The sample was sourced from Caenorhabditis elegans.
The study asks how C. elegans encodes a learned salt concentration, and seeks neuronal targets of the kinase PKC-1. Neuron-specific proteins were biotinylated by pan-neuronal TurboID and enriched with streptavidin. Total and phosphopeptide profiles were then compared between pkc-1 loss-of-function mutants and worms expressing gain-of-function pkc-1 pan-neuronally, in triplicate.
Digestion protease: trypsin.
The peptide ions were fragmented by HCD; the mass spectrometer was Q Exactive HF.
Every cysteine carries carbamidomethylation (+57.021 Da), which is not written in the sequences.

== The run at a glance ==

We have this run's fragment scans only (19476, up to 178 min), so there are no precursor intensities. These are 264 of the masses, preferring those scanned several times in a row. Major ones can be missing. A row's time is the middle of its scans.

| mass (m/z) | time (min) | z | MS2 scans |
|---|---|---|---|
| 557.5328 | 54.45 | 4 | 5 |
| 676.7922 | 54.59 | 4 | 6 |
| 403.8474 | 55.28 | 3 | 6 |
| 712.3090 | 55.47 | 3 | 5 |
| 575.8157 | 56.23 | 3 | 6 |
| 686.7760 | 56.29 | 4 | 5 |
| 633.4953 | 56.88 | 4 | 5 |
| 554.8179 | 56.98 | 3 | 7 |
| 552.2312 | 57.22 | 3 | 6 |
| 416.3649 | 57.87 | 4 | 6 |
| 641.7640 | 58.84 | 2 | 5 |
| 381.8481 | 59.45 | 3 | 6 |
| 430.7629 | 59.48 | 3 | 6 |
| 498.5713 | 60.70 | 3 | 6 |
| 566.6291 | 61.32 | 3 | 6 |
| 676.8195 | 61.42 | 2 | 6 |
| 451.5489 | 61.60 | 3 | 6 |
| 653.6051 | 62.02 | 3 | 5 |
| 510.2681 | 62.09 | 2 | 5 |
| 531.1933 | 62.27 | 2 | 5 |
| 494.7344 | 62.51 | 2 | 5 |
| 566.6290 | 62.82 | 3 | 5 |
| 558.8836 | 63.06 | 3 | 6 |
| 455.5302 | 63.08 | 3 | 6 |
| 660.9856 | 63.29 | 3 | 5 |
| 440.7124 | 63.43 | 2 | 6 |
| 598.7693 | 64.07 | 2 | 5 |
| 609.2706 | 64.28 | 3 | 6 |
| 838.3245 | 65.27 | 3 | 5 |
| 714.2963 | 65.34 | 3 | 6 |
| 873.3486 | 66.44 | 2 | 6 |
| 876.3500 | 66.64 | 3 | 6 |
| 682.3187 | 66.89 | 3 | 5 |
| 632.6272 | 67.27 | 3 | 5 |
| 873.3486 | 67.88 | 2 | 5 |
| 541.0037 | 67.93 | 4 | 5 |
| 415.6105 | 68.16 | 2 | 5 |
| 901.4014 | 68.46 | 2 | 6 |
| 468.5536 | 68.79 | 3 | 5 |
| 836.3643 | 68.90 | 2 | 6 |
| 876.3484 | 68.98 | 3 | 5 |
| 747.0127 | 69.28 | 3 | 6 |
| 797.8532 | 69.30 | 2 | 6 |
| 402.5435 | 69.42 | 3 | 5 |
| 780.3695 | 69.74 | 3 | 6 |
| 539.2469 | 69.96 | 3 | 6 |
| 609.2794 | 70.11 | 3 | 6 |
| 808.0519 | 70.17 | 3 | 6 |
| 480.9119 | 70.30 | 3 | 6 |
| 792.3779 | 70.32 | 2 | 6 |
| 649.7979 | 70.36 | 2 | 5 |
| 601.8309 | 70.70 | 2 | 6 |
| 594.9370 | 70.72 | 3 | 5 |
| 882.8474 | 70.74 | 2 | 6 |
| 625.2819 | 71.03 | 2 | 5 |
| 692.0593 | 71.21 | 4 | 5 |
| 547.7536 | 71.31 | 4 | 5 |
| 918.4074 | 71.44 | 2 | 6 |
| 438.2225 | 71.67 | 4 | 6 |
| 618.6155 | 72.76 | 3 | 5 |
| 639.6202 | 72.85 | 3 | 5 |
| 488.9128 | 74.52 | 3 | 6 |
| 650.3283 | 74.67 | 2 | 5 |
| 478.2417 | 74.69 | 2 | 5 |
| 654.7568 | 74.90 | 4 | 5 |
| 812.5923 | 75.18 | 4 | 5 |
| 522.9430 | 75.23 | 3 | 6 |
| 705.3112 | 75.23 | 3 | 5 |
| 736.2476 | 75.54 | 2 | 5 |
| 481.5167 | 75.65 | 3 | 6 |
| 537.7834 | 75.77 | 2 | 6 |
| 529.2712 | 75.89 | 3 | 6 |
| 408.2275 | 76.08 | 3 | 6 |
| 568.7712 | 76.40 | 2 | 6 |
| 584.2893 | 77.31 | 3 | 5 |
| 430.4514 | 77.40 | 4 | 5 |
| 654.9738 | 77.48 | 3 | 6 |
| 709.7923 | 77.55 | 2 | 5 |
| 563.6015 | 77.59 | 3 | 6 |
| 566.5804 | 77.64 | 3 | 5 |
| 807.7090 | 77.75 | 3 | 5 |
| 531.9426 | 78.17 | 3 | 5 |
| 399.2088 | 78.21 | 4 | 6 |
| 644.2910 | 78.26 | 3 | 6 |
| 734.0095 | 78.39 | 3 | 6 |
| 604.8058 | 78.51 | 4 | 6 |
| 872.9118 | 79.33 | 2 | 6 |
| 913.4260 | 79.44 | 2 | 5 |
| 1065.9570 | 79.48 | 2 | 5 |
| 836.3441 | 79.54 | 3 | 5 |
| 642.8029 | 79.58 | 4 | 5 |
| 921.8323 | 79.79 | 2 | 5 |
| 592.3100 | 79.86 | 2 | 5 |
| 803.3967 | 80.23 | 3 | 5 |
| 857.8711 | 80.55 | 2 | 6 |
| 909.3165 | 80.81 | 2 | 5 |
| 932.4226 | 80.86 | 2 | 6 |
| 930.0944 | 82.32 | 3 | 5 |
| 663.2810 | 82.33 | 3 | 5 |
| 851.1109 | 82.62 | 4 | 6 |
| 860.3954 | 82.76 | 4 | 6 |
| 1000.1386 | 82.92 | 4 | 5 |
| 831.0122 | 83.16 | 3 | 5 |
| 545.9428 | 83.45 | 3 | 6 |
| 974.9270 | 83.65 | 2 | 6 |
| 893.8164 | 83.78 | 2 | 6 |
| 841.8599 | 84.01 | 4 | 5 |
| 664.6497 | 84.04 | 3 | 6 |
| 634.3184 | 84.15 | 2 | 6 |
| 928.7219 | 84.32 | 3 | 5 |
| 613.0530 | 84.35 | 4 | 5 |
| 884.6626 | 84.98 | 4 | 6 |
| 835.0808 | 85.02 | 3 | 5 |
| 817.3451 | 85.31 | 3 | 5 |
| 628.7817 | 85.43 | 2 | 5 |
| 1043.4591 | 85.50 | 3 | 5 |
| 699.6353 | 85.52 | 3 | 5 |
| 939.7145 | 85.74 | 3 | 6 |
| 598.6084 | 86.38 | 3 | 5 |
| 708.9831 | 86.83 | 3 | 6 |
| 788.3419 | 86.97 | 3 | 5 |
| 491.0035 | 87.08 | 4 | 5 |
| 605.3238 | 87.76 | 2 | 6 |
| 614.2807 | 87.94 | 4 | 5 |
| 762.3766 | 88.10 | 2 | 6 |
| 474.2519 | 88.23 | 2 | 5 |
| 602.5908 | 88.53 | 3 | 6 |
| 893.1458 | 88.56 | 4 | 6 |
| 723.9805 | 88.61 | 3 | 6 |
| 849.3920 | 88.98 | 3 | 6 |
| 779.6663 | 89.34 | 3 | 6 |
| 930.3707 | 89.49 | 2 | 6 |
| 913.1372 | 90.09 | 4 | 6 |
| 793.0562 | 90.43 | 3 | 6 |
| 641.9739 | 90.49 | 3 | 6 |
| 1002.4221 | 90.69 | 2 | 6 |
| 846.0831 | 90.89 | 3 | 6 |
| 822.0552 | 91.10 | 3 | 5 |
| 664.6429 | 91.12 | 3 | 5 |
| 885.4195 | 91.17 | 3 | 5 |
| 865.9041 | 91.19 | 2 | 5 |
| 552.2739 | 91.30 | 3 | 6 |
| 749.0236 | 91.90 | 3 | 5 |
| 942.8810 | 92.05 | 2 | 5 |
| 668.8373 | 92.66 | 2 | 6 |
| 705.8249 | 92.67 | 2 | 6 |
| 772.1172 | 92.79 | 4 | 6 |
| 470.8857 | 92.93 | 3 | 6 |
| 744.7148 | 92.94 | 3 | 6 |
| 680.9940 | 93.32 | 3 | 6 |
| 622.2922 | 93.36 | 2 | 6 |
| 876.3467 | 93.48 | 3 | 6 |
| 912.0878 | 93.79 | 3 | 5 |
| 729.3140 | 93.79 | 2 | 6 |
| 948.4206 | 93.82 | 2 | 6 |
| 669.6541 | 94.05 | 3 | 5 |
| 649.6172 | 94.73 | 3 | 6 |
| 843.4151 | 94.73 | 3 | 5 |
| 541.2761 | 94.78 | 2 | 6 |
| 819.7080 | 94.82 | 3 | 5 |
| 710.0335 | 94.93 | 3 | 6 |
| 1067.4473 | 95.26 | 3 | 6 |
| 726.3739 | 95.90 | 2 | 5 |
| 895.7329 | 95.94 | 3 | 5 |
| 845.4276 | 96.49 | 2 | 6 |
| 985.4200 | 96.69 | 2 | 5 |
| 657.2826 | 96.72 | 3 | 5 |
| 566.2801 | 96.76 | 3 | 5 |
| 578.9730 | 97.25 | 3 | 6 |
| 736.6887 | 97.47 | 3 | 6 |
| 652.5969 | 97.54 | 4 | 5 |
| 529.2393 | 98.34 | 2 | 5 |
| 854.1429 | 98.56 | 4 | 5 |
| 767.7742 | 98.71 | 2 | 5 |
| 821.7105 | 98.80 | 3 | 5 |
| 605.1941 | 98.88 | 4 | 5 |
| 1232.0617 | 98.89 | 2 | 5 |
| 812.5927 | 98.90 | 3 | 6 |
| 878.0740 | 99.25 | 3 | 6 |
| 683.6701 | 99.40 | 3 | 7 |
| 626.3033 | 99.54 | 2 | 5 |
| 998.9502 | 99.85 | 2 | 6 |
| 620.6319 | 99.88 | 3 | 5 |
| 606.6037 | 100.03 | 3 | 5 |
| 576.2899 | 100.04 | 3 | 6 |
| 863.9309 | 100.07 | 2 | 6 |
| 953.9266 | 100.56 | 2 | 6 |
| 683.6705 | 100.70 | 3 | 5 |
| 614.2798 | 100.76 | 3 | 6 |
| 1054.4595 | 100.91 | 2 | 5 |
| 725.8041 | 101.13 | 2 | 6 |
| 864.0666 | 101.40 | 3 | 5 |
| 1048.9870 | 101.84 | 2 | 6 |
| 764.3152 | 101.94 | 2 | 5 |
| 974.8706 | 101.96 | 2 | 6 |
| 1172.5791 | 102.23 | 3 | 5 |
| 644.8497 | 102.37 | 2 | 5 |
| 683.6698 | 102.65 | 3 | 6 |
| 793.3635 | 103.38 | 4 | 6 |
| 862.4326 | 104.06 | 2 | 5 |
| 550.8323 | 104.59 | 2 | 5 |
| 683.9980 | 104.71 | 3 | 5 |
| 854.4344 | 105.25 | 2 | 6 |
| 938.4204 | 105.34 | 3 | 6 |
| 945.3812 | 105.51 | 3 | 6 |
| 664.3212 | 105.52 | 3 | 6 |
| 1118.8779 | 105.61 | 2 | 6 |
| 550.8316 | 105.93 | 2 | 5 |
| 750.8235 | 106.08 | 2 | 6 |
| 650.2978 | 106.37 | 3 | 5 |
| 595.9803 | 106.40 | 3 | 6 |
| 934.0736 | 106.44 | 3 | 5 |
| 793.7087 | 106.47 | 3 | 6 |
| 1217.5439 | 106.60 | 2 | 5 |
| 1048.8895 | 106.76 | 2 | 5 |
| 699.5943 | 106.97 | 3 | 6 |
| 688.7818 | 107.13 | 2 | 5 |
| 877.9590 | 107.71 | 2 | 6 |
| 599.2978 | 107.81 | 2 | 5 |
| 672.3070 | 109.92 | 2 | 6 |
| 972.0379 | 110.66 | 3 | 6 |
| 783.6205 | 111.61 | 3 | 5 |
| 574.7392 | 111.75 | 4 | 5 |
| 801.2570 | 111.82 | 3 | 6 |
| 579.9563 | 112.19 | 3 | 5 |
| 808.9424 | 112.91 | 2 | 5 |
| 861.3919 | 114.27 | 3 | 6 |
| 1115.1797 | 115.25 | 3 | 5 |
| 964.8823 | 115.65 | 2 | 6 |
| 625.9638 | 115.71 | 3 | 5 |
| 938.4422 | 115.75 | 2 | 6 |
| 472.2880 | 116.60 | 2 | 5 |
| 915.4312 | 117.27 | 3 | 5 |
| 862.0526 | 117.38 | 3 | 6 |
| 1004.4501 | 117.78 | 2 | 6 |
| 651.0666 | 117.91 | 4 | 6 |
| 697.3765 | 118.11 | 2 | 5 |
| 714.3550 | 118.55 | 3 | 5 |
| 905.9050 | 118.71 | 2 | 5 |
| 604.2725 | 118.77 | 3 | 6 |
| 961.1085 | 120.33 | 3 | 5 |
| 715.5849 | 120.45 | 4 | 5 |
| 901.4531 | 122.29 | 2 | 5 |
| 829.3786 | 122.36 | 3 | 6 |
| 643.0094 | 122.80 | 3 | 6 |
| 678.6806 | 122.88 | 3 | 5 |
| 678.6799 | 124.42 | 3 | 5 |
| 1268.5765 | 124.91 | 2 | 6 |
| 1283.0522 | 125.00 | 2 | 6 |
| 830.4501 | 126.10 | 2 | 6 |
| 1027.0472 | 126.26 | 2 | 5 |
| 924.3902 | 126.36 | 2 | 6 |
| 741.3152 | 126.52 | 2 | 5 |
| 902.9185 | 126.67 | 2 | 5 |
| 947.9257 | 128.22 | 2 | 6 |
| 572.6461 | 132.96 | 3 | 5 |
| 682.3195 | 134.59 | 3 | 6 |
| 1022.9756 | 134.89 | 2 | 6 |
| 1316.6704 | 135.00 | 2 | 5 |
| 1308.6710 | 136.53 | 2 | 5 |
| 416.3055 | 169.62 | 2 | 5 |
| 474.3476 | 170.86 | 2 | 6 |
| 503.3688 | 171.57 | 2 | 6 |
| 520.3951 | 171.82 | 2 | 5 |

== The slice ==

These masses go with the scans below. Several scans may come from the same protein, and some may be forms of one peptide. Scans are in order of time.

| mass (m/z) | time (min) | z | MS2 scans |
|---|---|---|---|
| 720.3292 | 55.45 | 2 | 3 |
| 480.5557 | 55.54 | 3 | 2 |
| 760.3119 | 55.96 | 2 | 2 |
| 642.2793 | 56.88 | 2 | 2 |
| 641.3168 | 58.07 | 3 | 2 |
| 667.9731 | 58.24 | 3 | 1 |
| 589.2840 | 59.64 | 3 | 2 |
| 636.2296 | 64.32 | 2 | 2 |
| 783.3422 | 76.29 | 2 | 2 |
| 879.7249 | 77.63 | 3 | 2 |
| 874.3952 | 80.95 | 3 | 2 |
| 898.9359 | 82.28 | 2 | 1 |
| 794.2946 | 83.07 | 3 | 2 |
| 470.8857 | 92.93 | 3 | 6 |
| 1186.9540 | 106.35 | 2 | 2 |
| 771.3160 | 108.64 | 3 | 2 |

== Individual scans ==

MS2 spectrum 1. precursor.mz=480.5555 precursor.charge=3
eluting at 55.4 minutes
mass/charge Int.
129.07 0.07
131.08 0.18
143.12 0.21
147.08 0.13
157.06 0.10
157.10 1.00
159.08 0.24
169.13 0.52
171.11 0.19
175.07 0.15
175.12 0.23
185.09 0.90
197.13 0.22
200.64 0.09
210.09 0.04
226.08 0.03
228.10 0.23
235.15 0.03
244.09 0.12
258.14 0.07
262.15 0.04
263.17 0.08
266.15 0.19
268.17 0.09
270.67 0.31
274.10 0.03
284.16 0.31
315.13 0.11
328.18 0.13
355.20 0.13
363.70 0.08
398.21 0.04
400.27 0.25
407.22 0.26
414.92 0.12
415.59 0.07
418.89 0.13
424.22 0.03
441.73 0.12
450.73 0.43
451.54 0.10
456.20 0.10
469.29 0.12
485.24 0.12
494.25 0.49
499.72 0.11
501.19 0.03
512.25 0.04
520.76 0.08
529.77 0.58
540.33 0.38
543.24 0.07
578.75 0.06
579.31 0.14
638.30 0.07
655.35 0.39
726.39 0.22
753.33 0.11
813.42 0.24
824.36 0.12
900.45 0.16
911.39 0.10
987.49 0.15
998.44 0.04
Ions assigned: y1 175.12; y3 400.27; y3^2 200.64; y5 638.30; y6 753.33; y7 824.36; y8 911.39; y8^2 456.20; y9 998.44; y9^2 499.72; y10^2 543.24; y11^2 578.75; y13^3 451.54; b2 185.09; b3 284.16; b4 355.20; y4-H3PO4 469.29; y4-H3PO4^2 235.15; y5-H3PO4 540.33; y5-H3PO4^2 270.67; y6-H3PO4 655.35; y6-H3PO4^2 328.18; y7-H3PO4 726.39; y7-H3PO4^2 363.70; y8-H3PO4 813.42; y8-H3PO4^2 407.22; y9-H3PO4 900.45; y9-H3PO4^2 450.73; y10-H3PO4 987.49; y10-H3PO4^2 494.25; y11-H3PO4^2 529.77; b3-H2O 266.15; b5-H2O 424.22; a2 157.10; internal AS-CO 131.08; internal VA-CO 143.12; internal SS-CO 147.08; internal SS-H2O 157.06; internal AS 159.08; internal PV-CO 169.13; internal VA 171.11; internal SS 175.07; internal PV 197.13; internal VAS 258.14; internal PVA 268.17; internal SAD 274.10
Likeliest peptide: SPVASSSADAS(ph)PKR
How sure: firm, 99%

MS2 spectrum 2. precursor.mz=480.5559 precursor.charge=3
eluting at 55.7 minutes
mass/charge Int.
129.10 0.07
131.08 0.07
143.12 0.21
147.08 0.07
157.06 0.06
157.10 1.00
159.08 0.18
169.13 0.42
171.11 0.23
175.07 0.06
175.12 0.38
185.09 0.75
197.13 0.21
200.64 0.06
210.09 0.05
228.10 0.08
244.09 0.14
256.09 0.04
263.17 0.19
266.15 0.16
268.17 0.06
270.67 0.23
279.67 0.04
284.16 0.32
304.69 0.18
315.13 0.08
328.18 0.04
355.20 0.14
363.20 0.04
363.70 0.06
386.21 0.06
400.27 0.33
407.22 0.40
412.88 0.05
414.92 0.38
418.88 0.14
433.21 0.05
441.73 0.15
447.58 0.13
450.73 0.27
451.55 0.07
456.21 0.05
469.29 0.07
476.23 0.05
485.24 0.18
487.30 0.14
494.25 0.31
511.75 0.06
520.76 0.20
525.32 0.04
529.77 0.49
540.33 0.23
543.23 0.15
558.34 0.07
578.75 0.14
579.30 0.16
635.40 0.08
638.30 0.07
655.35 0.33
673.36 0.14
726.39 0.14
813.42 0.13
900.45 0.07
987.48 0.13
Same precursor as scan 1 and at about the same time. Shared peaks include that scan's y1, y3, y3^2, y5, y8^2, y10^2, y11^2 and y13^3.
Ions assigned: y1 175.12; y3 400.27; y3^2 200.64; y5 638.30; y8^2 456.21; y10^2 543.23; y11^2 578.75; y13^3 451.55; b2 185.09; b3 284.16; b4 355.20; y4-H3PO4 469.29; y5-H3PO4 540.33; y5-H3PO4^2 270.67; y6-H3PO4 655.35; y6-H3PO4^2 328.18; y7-H3PO4 726.39; y7-H3PO4^2 363.70; y8-H3PO4 813.42; y8-H3PO4^2 407.22; y9-H3PO4 900.45; y9-H3PO4^2 450.73; y10-H3PO4 987.48; y10-H3PO4^2 494.25; y11-H3PO4^2 529.77; y12-H3PO4^2 579.30; b3-H2O 266.15; a2 157.10; internal AS-CO 131.08; internal VA-CO 143.12; internal SS-CO 147.08; internal SS-H2O 157.06; internal AS 159.08; internal PV-CO 169.13; internal VA 171.11; internal SS 175.07; internal PV 197.13; internal PVA 268.17
Likeliest peptide: SPVASSSADAS(ph)PKR
How sure: firm, 99%

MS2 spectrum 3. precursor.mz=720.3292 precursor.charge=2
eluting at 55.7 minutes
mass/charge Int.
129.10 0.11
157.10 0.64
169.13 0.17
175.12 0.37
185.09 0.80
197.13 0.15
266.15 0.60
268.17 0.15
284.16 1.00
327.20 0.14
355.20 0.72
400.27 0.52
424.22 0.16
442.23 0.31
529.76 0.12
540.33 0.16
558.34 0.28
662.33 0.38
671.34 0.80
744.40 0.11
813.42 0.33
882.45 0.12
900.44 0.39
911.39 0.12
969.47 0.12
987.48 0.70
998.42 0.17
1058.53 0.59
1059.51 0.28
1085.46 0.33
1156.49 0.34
Same neutral mass as scan 1, in a different charge state and at about the same time. A modification may sit on another residue here, which would move the fragments between the two sites. Recurring here: that scan's b2, b3, b4, y1, y3, y8 and y9.
Ions assigned: y1 175.12; y3 400.27; y5 558.34; y7 744.40; y8 911.39; y9 998.42; y10 1085.46; y11 1156.49; b2 185.09; b3 284.16; b4 355.20; b5 442.23; y5-H2O 540.33; y8-H3PO4 813.42; y9-H3PO4 900.44; y10-H3PO4 987.48; y11-H3PO4 1058.53; y11-H3PO4^2 529.76; b3-H2O 266.15; b5-H2O 424.22; a2 157.10; a4 327.20; prec-H3PO4^2 671.34; internal PV-CO 169.13; internal PV 197.13; internal PVA 268.17
Likeliest peptide: SPVASSS(ph)ADASPKR
How sure: fair, 75%
Other contenders: SPVASSSADAS(ph)PKR, speculative, 25%

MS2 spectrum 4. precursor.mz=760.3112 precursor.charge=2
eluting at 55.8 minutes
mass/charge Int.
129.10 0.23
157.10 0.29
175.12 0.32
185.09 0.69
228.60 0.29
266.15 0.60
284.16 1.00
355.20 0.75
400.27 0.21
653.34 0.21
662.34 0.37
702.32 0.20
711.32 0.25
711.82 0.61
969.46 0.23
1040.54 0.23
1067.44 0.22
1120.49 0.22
Ions assigned: y1 175.12; y3 400.27; b2 185.09; b3 284.16; b4 355.20; y10-H3PO4 1067.44; b3-H2O 266.15; a2 157.10; prec-H3PO4^2 711.32
Likeliest peptide: SPVASS(ph)SADAS(ph)PKR
How sure: speculative, 35%
Other contenders: SPVASSS(ph)ADAS(ph)PKR, speculative, 30%; SPVAS(ph)SSADAS(ph)PKR, speculative, 15%; SPVASS(ph)S(ph)ADASPKR, speculative, 5%

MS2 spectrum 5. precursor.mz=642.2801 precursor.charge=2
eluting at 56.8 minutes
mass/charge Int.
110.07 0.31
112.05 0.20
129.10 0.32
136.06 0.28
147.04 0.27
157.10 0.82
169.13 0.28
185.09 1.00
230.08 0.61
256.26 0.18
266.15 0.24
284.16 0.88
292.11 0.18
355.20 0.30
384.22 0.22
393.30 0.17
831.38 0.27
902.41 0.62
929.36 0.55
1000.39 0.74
Compared with scan 1, the neutral mass is about 156.10 Da lighter. The peaks in common include that scan's b2, b3 and b4.
Ions assigned: y9 929.36; y10 1000.39; b2 185.09; b3 284.16; b4 355.20; y1-H2O 129.10; y4-H3PO4 384.22; y9-H3PO4 831.38; y10-H3PO4 902.41; b3-H2O 266.15; a2 157.10
Likeliest peptide: SPVASSSADAS(ph)PK
How sure: fair, 80%
Other contenders: SPVASSS(ph)ADASPK, speculative, 5%

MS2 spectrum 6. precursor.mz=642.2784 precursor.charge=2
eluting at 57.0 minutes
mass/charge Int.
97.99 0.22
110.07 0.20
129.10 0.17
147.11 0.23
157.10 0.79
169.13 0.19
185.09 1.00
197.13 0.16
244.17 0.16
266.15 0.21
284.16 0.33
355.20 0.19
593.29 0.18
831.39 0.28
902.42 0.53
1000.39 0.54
Against scan 1, this peptide measures about 156.10 Da lighter. The peaks in common include scan 1's b2, b3 and b4. Shifted by that mass: that scan's y3 to 244.17 (y2 here).
Ions assigned: y1 147.11; y2 244.17; y10 1000.39; b2 185.09; b3 284.16; b4 355.20; y1-H2O 129.10; y9-H3PO4 831.39; y10-H3PO4 902.42; b3-H2O 266.15; a2 157.10; prec-H3PO4^2 593.29; internal PV-CO 169.13; internal PV 197.13
Likeliest peptide: SPVASSSADAS(ph)PK
How sure: tentative, 55%
Other contenders: SPVASS(ph)SADASPK, speculative, 15%; SPVASSS(ph)ADASPK, speculative, 15%; SPVAS(ph)SSADASPK, speculative, 5%

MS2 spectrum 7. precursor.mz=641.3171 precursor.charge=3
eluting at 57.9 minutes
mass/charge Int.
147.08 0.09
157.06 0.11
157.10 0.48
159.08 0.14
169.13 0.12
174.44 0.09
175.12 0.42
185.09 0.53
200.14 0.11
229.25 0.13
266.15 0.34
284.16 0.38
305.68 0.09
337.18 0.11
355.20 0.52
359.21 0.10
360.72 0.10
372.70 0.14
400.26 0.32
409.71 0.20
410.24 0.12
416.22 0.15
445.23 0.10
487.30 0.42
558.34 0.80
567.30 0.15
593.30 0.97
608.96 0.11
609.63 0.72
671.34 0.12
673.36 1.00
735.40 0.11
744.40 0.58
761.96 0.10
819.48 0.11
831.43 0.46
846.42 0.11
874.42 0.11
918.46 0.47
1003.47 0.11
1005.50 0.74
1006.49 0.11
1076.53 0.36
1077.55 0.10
Compared with scan 2, the neutral mass is about 482.28 Da heavier. Recurring here: scan 2's b2, b3, b4, y1 and y3.
Ions assigned: y1 175.12; y3 400.26; y4 487.30; y5 558.34; y6 673.36; y6^2 337.18; y7 744.40; y7^2 372.70; y8 831.43; y8^2 416.22; y9 918.46; y10 1005.50; y11 1076.53; b2 185.09; b3 284.16; b4 355.20; b8 846.42; b18^2 874.42; y14-H3PO4^2 671.34; y15-H3PO4^2 735.40; b3-H2O 266.15; b9-H3PO4 819.48; b9-H3PO4^2 410.24; a2 157.10; internal AS 159.08; internal AK 200.14
Likeliest peptide: SPVAKS(ph)PVASSSADASPKR
How sure: firm, 99%

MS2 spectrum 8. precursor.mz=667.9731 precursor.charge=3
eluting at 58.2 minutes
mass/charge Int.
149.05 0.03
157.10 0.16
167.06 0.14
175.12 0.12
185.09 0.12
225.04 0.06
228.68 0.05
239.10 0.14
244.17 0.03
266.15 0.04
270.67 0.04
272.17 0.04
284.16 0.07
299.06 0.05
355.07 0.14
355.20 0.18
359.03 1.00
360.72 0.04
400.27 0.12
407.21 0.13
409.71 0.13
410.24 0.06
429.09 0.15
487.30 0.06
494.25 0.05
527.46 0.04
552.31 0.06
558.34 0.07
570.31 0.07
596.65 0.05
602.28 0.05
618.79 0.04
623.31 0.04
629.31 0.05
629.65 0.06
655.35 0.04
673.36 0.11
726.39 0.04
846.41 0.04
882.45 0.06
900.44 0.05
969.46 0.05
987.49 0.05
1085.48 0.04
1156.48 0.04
Relative to scan 7, this peptide measures about 79.97 Da heavier. The peaks in common include scan 7's b3, b4, b8, y1, y3, y4, y5 and y6. Shifted by that mass: scan 7's y10 to 1085.48, y11 to 1156.48.
Ions assigned: y1 175.12; y3 400.27; y4 487.30; y5 558.34; y6 673.36; y10 1085.48; y11 1156.48; b2 185.09; b3 284.16; b4 355.20; b8 846.41; y5-H2O^2 270.67; y6-H2O 655.35; y7-H2O 726.39; y8-H3PO4^2 407.21; y9-H3PO4 900.44; y10-H3PO4 987.49; y10-H3PO4^2 494.25; b3-H2O 266.15; b6-H3PO4 552.31; b9-H3PO4^2 410.24; a2 157.10
Likeliest peptide: SPVAKS(ph)PVASSS(ph)ADASPKR
How sure: fair, 70%
Other contenders: SPVAKS(ph)PVASS(ph)SADASPKR, speculative, 20%

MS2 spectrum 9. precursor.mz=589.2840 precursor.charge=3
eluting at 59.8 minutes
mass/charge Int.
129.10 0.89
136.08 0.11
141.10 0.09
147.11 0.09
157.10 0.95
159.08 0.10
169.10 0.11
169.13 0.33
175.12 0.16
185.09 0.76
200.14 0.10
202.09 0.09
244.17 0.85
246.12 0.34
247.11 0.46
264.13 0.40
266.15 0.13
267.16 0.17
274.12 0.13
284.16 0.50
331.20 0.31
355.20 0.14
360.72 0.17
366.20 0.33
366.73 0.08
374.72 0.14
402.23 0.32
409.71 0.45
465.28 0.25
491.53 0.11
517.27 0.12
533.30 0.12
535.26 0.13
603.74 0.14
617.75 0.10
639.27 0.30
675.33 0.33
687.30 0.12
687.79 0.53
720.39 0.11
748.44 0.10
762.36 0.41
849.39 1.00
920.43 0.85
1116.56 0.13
Against scan 7, this peptide measures about 156.10 Da lighter. Shared peaks include that scan's b2, b3 and b4. Moved by the same mass: scan 7's y3 to 244.17 (y2 here), y4 to 331.20 (y3 here), y5 to 402.23 (y4 here), y6 to 517.27 (y5 here), y8 to 675.33 (y7 here).
Ions assigned: y1 147.11; y2 244.17; y3 331.20; y4 402.23; y5 517.27; y7 675.33; y8 762.36; y9 849.39; y10 920.43; y12 1116.56; b2 185.09; b3 284.16; b4 355.20; y1-H2O 129.10; b3-H2O 266.15; b5-H2O 465.28; b8-H3PO4 748.44; b8-H3PO4^2 374.72; a2 157.10; internal AS 159.08; internal AK 200.14
Likeliest peptide: SPVAKS(ph)PVASSSADASPK
How sure: firm, 98%

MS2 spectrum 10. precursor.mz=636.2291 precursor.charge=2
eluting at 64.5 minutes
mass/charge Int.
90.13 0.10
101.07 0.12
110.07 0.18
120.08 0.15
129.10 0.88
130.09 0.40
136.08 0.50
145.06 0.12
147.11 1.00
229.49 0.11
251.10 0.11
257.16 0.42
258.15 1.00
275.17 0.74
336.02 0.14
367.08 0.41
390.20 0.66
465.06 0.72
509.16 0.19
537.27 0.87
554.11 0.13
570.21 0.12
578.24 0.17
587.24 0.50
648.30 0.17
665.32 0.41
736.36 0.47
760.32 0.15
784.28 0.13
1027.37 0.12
Ions assigned: no ion series assigned
Likeliest peptide: no confident match

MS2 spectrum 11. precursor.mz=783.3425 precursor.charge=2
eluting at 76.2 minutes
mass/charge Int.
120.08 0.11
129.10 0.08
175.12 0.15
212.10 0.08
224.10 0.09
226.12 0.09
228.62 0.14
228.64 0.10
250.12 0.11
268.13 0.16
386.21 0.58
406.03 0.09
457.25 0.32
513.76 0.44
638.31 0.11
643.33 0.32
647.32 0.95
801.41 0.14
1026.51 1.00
Ions assigned: y1 175.12; y3 386.21; y4 457.25; y5 643.33; y7 801.41; y9 1026.51; y9^2 513.76; y12-H3PO4^2 647.32; internal PN 212.10; internal PQ 226.12
Likeliest peptide: SSS(ph)PTPQSAWAPNR
How sure: fair, 65%
Other contenders: SSSPT(ph)PQSAWAPNR, speculative, 30%

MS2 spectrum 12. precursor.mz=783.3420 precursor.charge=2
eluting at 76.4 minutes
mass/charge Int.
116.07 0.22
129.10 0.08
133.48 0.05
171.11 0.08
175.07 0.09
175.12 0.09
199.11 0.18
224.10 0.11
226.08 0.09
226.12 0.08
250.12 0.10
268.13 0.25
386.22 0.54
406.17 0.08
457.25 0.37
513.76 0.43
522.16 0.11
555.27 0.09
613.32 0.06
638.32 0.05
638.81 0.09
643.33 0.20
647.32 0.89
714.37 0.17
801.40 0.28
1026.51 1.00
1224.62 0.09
Ions assigned: y1 175.12; y3 386.22; y4 457.25; y5 643.33; y6 714.37; y7 801.40; y9 1026.51; y9^2 513.76; y11 1224.62; b2 175.07; y10-H2O^2 555.27; y12-H3PO4^2 647.32; b5-H2O 522.16; internal PT-CO 171.11; internal PT 199.11; internal PQ 226.12
Likeliest peptide: SSS(ph)PTPQSAWAPNR
How sure: fair, 80%
Other contenders: SSSPT(ph)PQSAWAPNR, speculative, 15%

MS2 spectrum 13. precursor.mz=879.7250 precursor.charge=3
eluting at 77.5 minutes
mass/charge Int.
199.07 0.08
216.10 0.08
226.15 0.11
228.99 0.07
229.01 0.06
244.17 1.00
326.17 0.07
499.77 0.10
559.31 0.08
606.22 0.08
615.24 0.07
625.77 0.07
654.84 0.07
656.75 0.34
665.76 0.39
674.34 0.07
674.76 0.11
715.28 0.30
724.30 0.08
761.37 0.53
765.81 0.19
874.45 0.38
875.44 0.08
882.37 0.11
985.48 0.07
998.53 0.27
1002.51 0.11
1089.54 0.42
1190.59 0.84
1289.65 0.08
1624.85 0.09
Ions assigned: y2 244.17; y5 559.31; y6 674.34; y7 761.37; y8 874.45; y9 1002.51; y10 1089.54; y11 1190.59; y12 1289.65; b11^2 674.76; b12^2 724.30; y2-H2O 226.15; y9-NH3 985.48; b10-H2O^2 615.24; b11-H3PO4^2 625.77; b11-H2O^2 665.76; b12-H2O^2 715.28; b13-H2O^2 765.81; internal SQ 216.10
Likeliest peptide: KRS(ph)M(ox)DEESSTTVTSQISDESVPK
How sure: speculative, 25%
Other contenders: KRSM(ox)DEES(ph)STTVTSQISDESVPK, speculative, 25%; KRSM(ox)DEESS(ph)TTVTSQISDESVPK, speculative, 25%; KRSM(ox)DEESST(ph)TVTSQISDESVPK, speculative, 10%

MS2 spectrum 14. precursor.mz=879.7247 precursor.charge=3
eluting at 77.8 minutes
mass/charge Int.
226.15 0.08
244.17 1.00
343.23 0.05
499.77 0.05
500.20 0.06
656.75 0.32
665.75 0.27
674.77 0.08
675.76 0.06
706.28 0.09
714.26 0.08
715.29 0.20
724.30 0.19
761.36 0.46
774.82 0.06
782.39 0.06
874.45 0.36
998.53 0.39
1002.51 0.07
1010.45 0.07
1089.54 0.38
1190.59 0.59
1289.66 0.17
Ions assigned: y2 244.17; y3 343.23; y7 761.36; y8 874.45; y9 1002.51; y10 1089.54; y11 1190.59; y12 1289.66; b5 714.26; b11^2 674.77; b12^2 724.30; b13^2 774.82; y2-H2O 226.15; b11-H2O^2 665.75; b12-H2O^2 715.29
Likeliest peptide: KRS(ph)M(ox)DEESSTTVTSQISDESVPK
How sure: speculative, 35%
Other contenders: KRSM(ox)DEES(ph)STTVTSQISDESVPK, speculative, 20%; KRSM(ox)DEESS(ph)TTVTSQISDESVPK, speculative, 20%; KRSM(ox)DEESST(ph)TVTSQISDESVPK, speculative, 5%

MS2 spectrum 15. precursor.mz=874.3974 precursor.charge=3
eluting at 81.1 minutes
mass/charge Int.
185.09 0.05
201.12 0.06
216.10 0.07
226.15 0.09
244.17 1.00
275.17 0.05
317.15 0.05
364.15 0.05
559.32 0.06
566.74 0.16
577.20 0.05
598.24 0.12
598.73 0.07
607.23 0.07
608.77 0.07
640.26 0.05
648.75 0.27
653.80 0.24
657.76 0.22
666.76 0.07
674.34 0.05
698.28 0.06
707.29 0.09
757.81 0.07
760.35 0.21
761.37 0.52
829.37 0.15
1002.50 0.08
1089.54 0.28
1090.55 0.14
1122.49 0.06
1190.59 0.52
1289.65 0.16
Ions assigned: y2 244.17; y5 559.32; y6 674.34; y7 761.37; y9 1002.50; y10 1089.54; y11 1190.59; y12 1289.65; b11^2 666.76; y2-H2O 226.15; b10-H2O^2 607.23; b11-H2O^2 657.76; b12-H2O^2 707.29; b13-H2O^2 757.81; internal TV 201.12; internal SQ 216.10; internal TSQ 317.15
Likeliest peptide: KRS(ph)MDEESSTTVTSQISDESVPK
How sure: speculative, 30%
Other contenders: KRSMDEESS(ph)TTVTSQISDESVPK, speculative, 25%; KRSMDEES(ph)STTVTSQISDESVPK, speculative, 25%; KRSMDEESST(ph)TVTSQISDESVPK, speculative, 5%

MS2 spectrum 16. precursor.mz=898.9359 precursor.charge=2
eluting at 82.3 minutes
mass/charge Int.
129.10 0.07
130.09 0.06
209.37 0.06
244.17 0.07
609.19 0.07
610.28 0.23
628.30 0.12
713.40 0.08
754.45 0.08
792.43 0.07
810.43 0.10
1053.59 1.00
Ions assigned: y2 244.17; y8 754.45; y11 1053.59; y1-H2O 129.10; y1-NH3 130.09
Likeliest peptide: TTSTS(ph)SVPTTPTGLAAPK
How sure: speculative, 15%
Other contenders: TTS(ph)TSSVPTTPTGLAAPK, speculative, 10%; TTSTSS(ph)VPTTPTGLAAPK, speculative, 10%; TTST(ph)SSVPTTPTGLAAPK, speculative, 10%

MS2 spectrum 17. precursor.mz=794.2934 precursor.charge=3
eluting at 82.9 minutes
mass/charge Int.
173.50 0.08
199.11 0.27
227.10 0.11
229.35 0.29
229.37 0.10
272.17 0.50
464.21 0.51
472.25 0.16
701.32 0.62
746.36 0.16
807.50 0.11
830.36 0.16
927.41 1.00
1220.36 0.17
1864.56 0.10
Ions assigned: y2 272.17; y4 472.25; y7 701.32; y8 830.36; y9 927.41; y9^2 464.21; b10 1220.36; internal PE-CO 199.11; internal PE 227.10
Likeliest peptide: S(ph)QFSDDETDDYAPEGGDAEPR
How sure: tentative, 55%
Other contenders: SQFS(ph)DDETDDYAPEGGDAEPR, speculative, 20%; SQFSDDET(ph)DDYAPEGGDAEPR, speculative, 10%

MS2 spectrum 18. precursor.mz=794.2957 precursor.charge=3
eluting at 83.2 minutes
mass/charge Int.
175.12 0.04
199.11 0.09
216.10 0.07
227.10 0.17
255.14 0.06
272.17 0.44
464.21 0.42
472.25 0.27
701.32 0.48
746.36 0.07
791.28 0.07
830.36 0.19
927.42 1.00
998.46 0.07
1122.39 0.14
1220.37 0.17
Ions assigned: y1 175.12; y2 272.17; y4 472.25; y7 701.32; y8 830.36; y9 927.42; y9^2 464.21; y10 998.46; b2 216.10; b10 1220.37; y2-NH3 255.14; b7-H3PO4 791.28; b10-H3PO4 1122.39; internal PE-CO 199.11; internal PE 227.10
Likeliest peptide: SQFS(ph)DDETDDYAPEGGDAEPR
How sure: fair, 70%
Other contenders: SQFSDDET(ph)DDYAPEGGDAEPR, speculative, 15%; S(ph)QFSDDETDDYAPEGGDAEPR, speculative, 10%

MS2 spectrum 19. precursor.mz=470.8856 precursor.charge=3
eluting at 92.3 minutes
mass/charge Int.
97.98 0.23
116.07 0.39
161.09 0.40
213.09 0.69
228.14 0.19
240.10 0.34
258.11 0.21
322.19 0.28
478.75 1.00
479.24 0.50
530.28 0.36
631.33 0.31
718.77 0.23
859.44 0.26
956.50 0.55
Ions assigned: y2 322.19; y4 530.28; y5 631.33; y7 859.44; y8 956.50; y8^2 478.75; b3-H3PO4 258.11; internal PD 213.09
Likeliest peptide: TS(ph)SVPDLTAHFR
How sure: tentative, 60%
Other contenders: T(ph)SSVPDLTAHFR, speculative, 25%; TSS(ph)VPDLTAHFR, speculative, 15%

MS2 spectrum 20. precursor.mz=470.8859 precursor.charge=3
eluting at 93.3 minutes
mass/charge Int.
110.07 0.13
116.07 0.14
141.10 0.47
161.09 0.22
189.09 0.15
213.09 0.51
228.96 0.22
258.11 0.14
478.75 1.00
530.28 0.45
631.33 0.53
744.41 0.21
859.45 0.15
Ions assigned: y4 530.28; y5 631.33; y6 744.41; y7 859.45; y8^2 478.75; b2 189.09; b3-H3PO4 258.11; a2 161.09; internal PD 213.09; imm. H 110.07
Likeliest peptide: TSS(ph)VPDLTAHFR
How sure: fair, 80%
Other contenders: TS(ph)SVPDLTAHFR, speculative, 10%

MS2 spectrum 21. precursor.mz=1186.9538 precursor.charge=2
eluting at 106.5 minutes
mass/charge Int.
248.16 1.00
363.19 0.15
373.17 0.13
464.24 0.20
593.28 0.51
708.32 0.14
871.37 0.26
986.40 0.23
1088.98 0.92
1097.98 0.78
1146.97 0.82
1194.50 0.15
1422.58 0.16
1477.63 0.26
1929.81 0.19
Ions assigned: y2 248.16; y3 363.19; y4 464.24; y5 593.28; y7 871.37; y8 986.40; internal DGSL 373.17
Likeliest peptide: YDGSLFS(ph)S(ph)KELDYDETDTK
How sure: speculative, 30%
Other contenders: YDGS(ph)LFS(ph)SKELDYDETDTK, speculative, 25%; YDGS(ph)LFSS(ph)KELDYDETDTK, speculative, 20%; Y(ph)DGSLFSS(ph)KELDYDETDTK, speculative, 5%

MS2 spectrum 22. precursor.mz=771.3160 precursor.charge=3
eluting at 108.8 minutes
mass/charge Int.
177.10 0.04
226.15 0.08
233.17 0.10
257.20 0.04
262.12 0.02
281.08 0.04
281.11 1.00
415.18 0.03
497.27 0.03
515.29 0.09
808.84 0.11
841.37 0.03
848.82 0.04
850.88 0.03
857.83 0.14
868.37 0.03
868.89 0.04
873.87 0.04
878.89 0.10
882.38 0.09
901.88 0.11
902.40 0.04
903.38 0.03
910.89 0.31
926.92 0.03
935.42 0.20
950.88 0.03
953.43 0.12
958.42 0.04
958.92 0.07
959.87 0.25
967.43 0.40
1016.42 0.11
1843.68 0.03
Ions assigned: no ion series assigned
Likeliest peptide: not identified

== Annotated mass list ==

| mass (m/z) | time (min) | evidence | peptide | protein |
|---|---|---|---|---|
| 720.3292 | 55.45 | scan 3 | SPVASSS(ph)ADASPKR (site uncertain) | hmg-11 |
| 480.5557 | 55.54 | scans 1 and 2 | SPVASSSADAS(ph)PKR | hmg-11 |
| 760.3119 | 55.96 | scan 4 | SPVASS(ph)SADAS(ph)PKR (site uncertain) | hmg-11 |
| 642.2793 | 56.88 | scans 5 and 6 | SPVASSSADAS(ph)PK (site uncertain) | hmg-11 |
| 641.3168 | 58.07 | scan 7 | SPVAKS(ph)PVASSSADASPKR | hmg-11 |
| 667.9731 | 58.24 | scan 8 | SPVAKS(ph)PVASSS(ph)ADASPKR (site uncertain) | hmg-11 |
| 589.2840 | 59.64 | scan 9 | SPVAKS(ph)PVASSSADASPK | hmg-11 |
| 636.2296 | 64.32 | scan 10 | unassigned | - |
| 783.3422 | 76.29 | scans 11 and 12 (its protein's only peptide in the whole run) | SSS(ph)PTPQSAWAPNR (site uncertain) | puf-3 (rests on one peptide) |
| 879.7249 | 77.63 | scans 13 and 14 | KRS(ph)M(ox)DEESSTTVTSQISDESVPK (site uncertain) | pap-1 |
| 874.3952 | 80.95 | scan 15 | KRS(ph)MDEESSTTVTSQISDESVPK (site uncertain) | pap-1 |
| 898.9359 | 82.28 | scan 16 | TTSTS(ph)SVPTTPTGLAAPK (only a guess) | pap-1, if the peptide is right |
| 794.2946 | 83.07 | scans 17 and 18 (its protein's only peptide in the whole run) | SQFS(ph)DDETDDYAPEGGDAEPR (site uncertain) | F33H2.3 (rests on one peptide) |
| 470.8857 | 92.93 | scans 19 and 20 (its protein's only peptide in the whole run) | TSS(ph)VPDLTAHFR (site uncertain) | Uncharacterized protein (A5Z2W3) (rests on one peptide) |
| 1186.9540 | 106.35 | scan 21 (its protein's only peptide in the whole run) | YDGSLFS(ph)S(ph)KELDYDETDTK (only a guess) | nrf-6, if the peptide is right (rests on one peptide) |
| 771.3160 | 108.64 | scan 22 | unassigned | - |

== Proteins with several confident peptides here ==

- Scans 1, 2, 3, 4, 5, 6, 7, 8 and 9: 4 peptides of HMG (hmg-11, G5EEL9). These scans cover residues 76-94 of its 137 residues.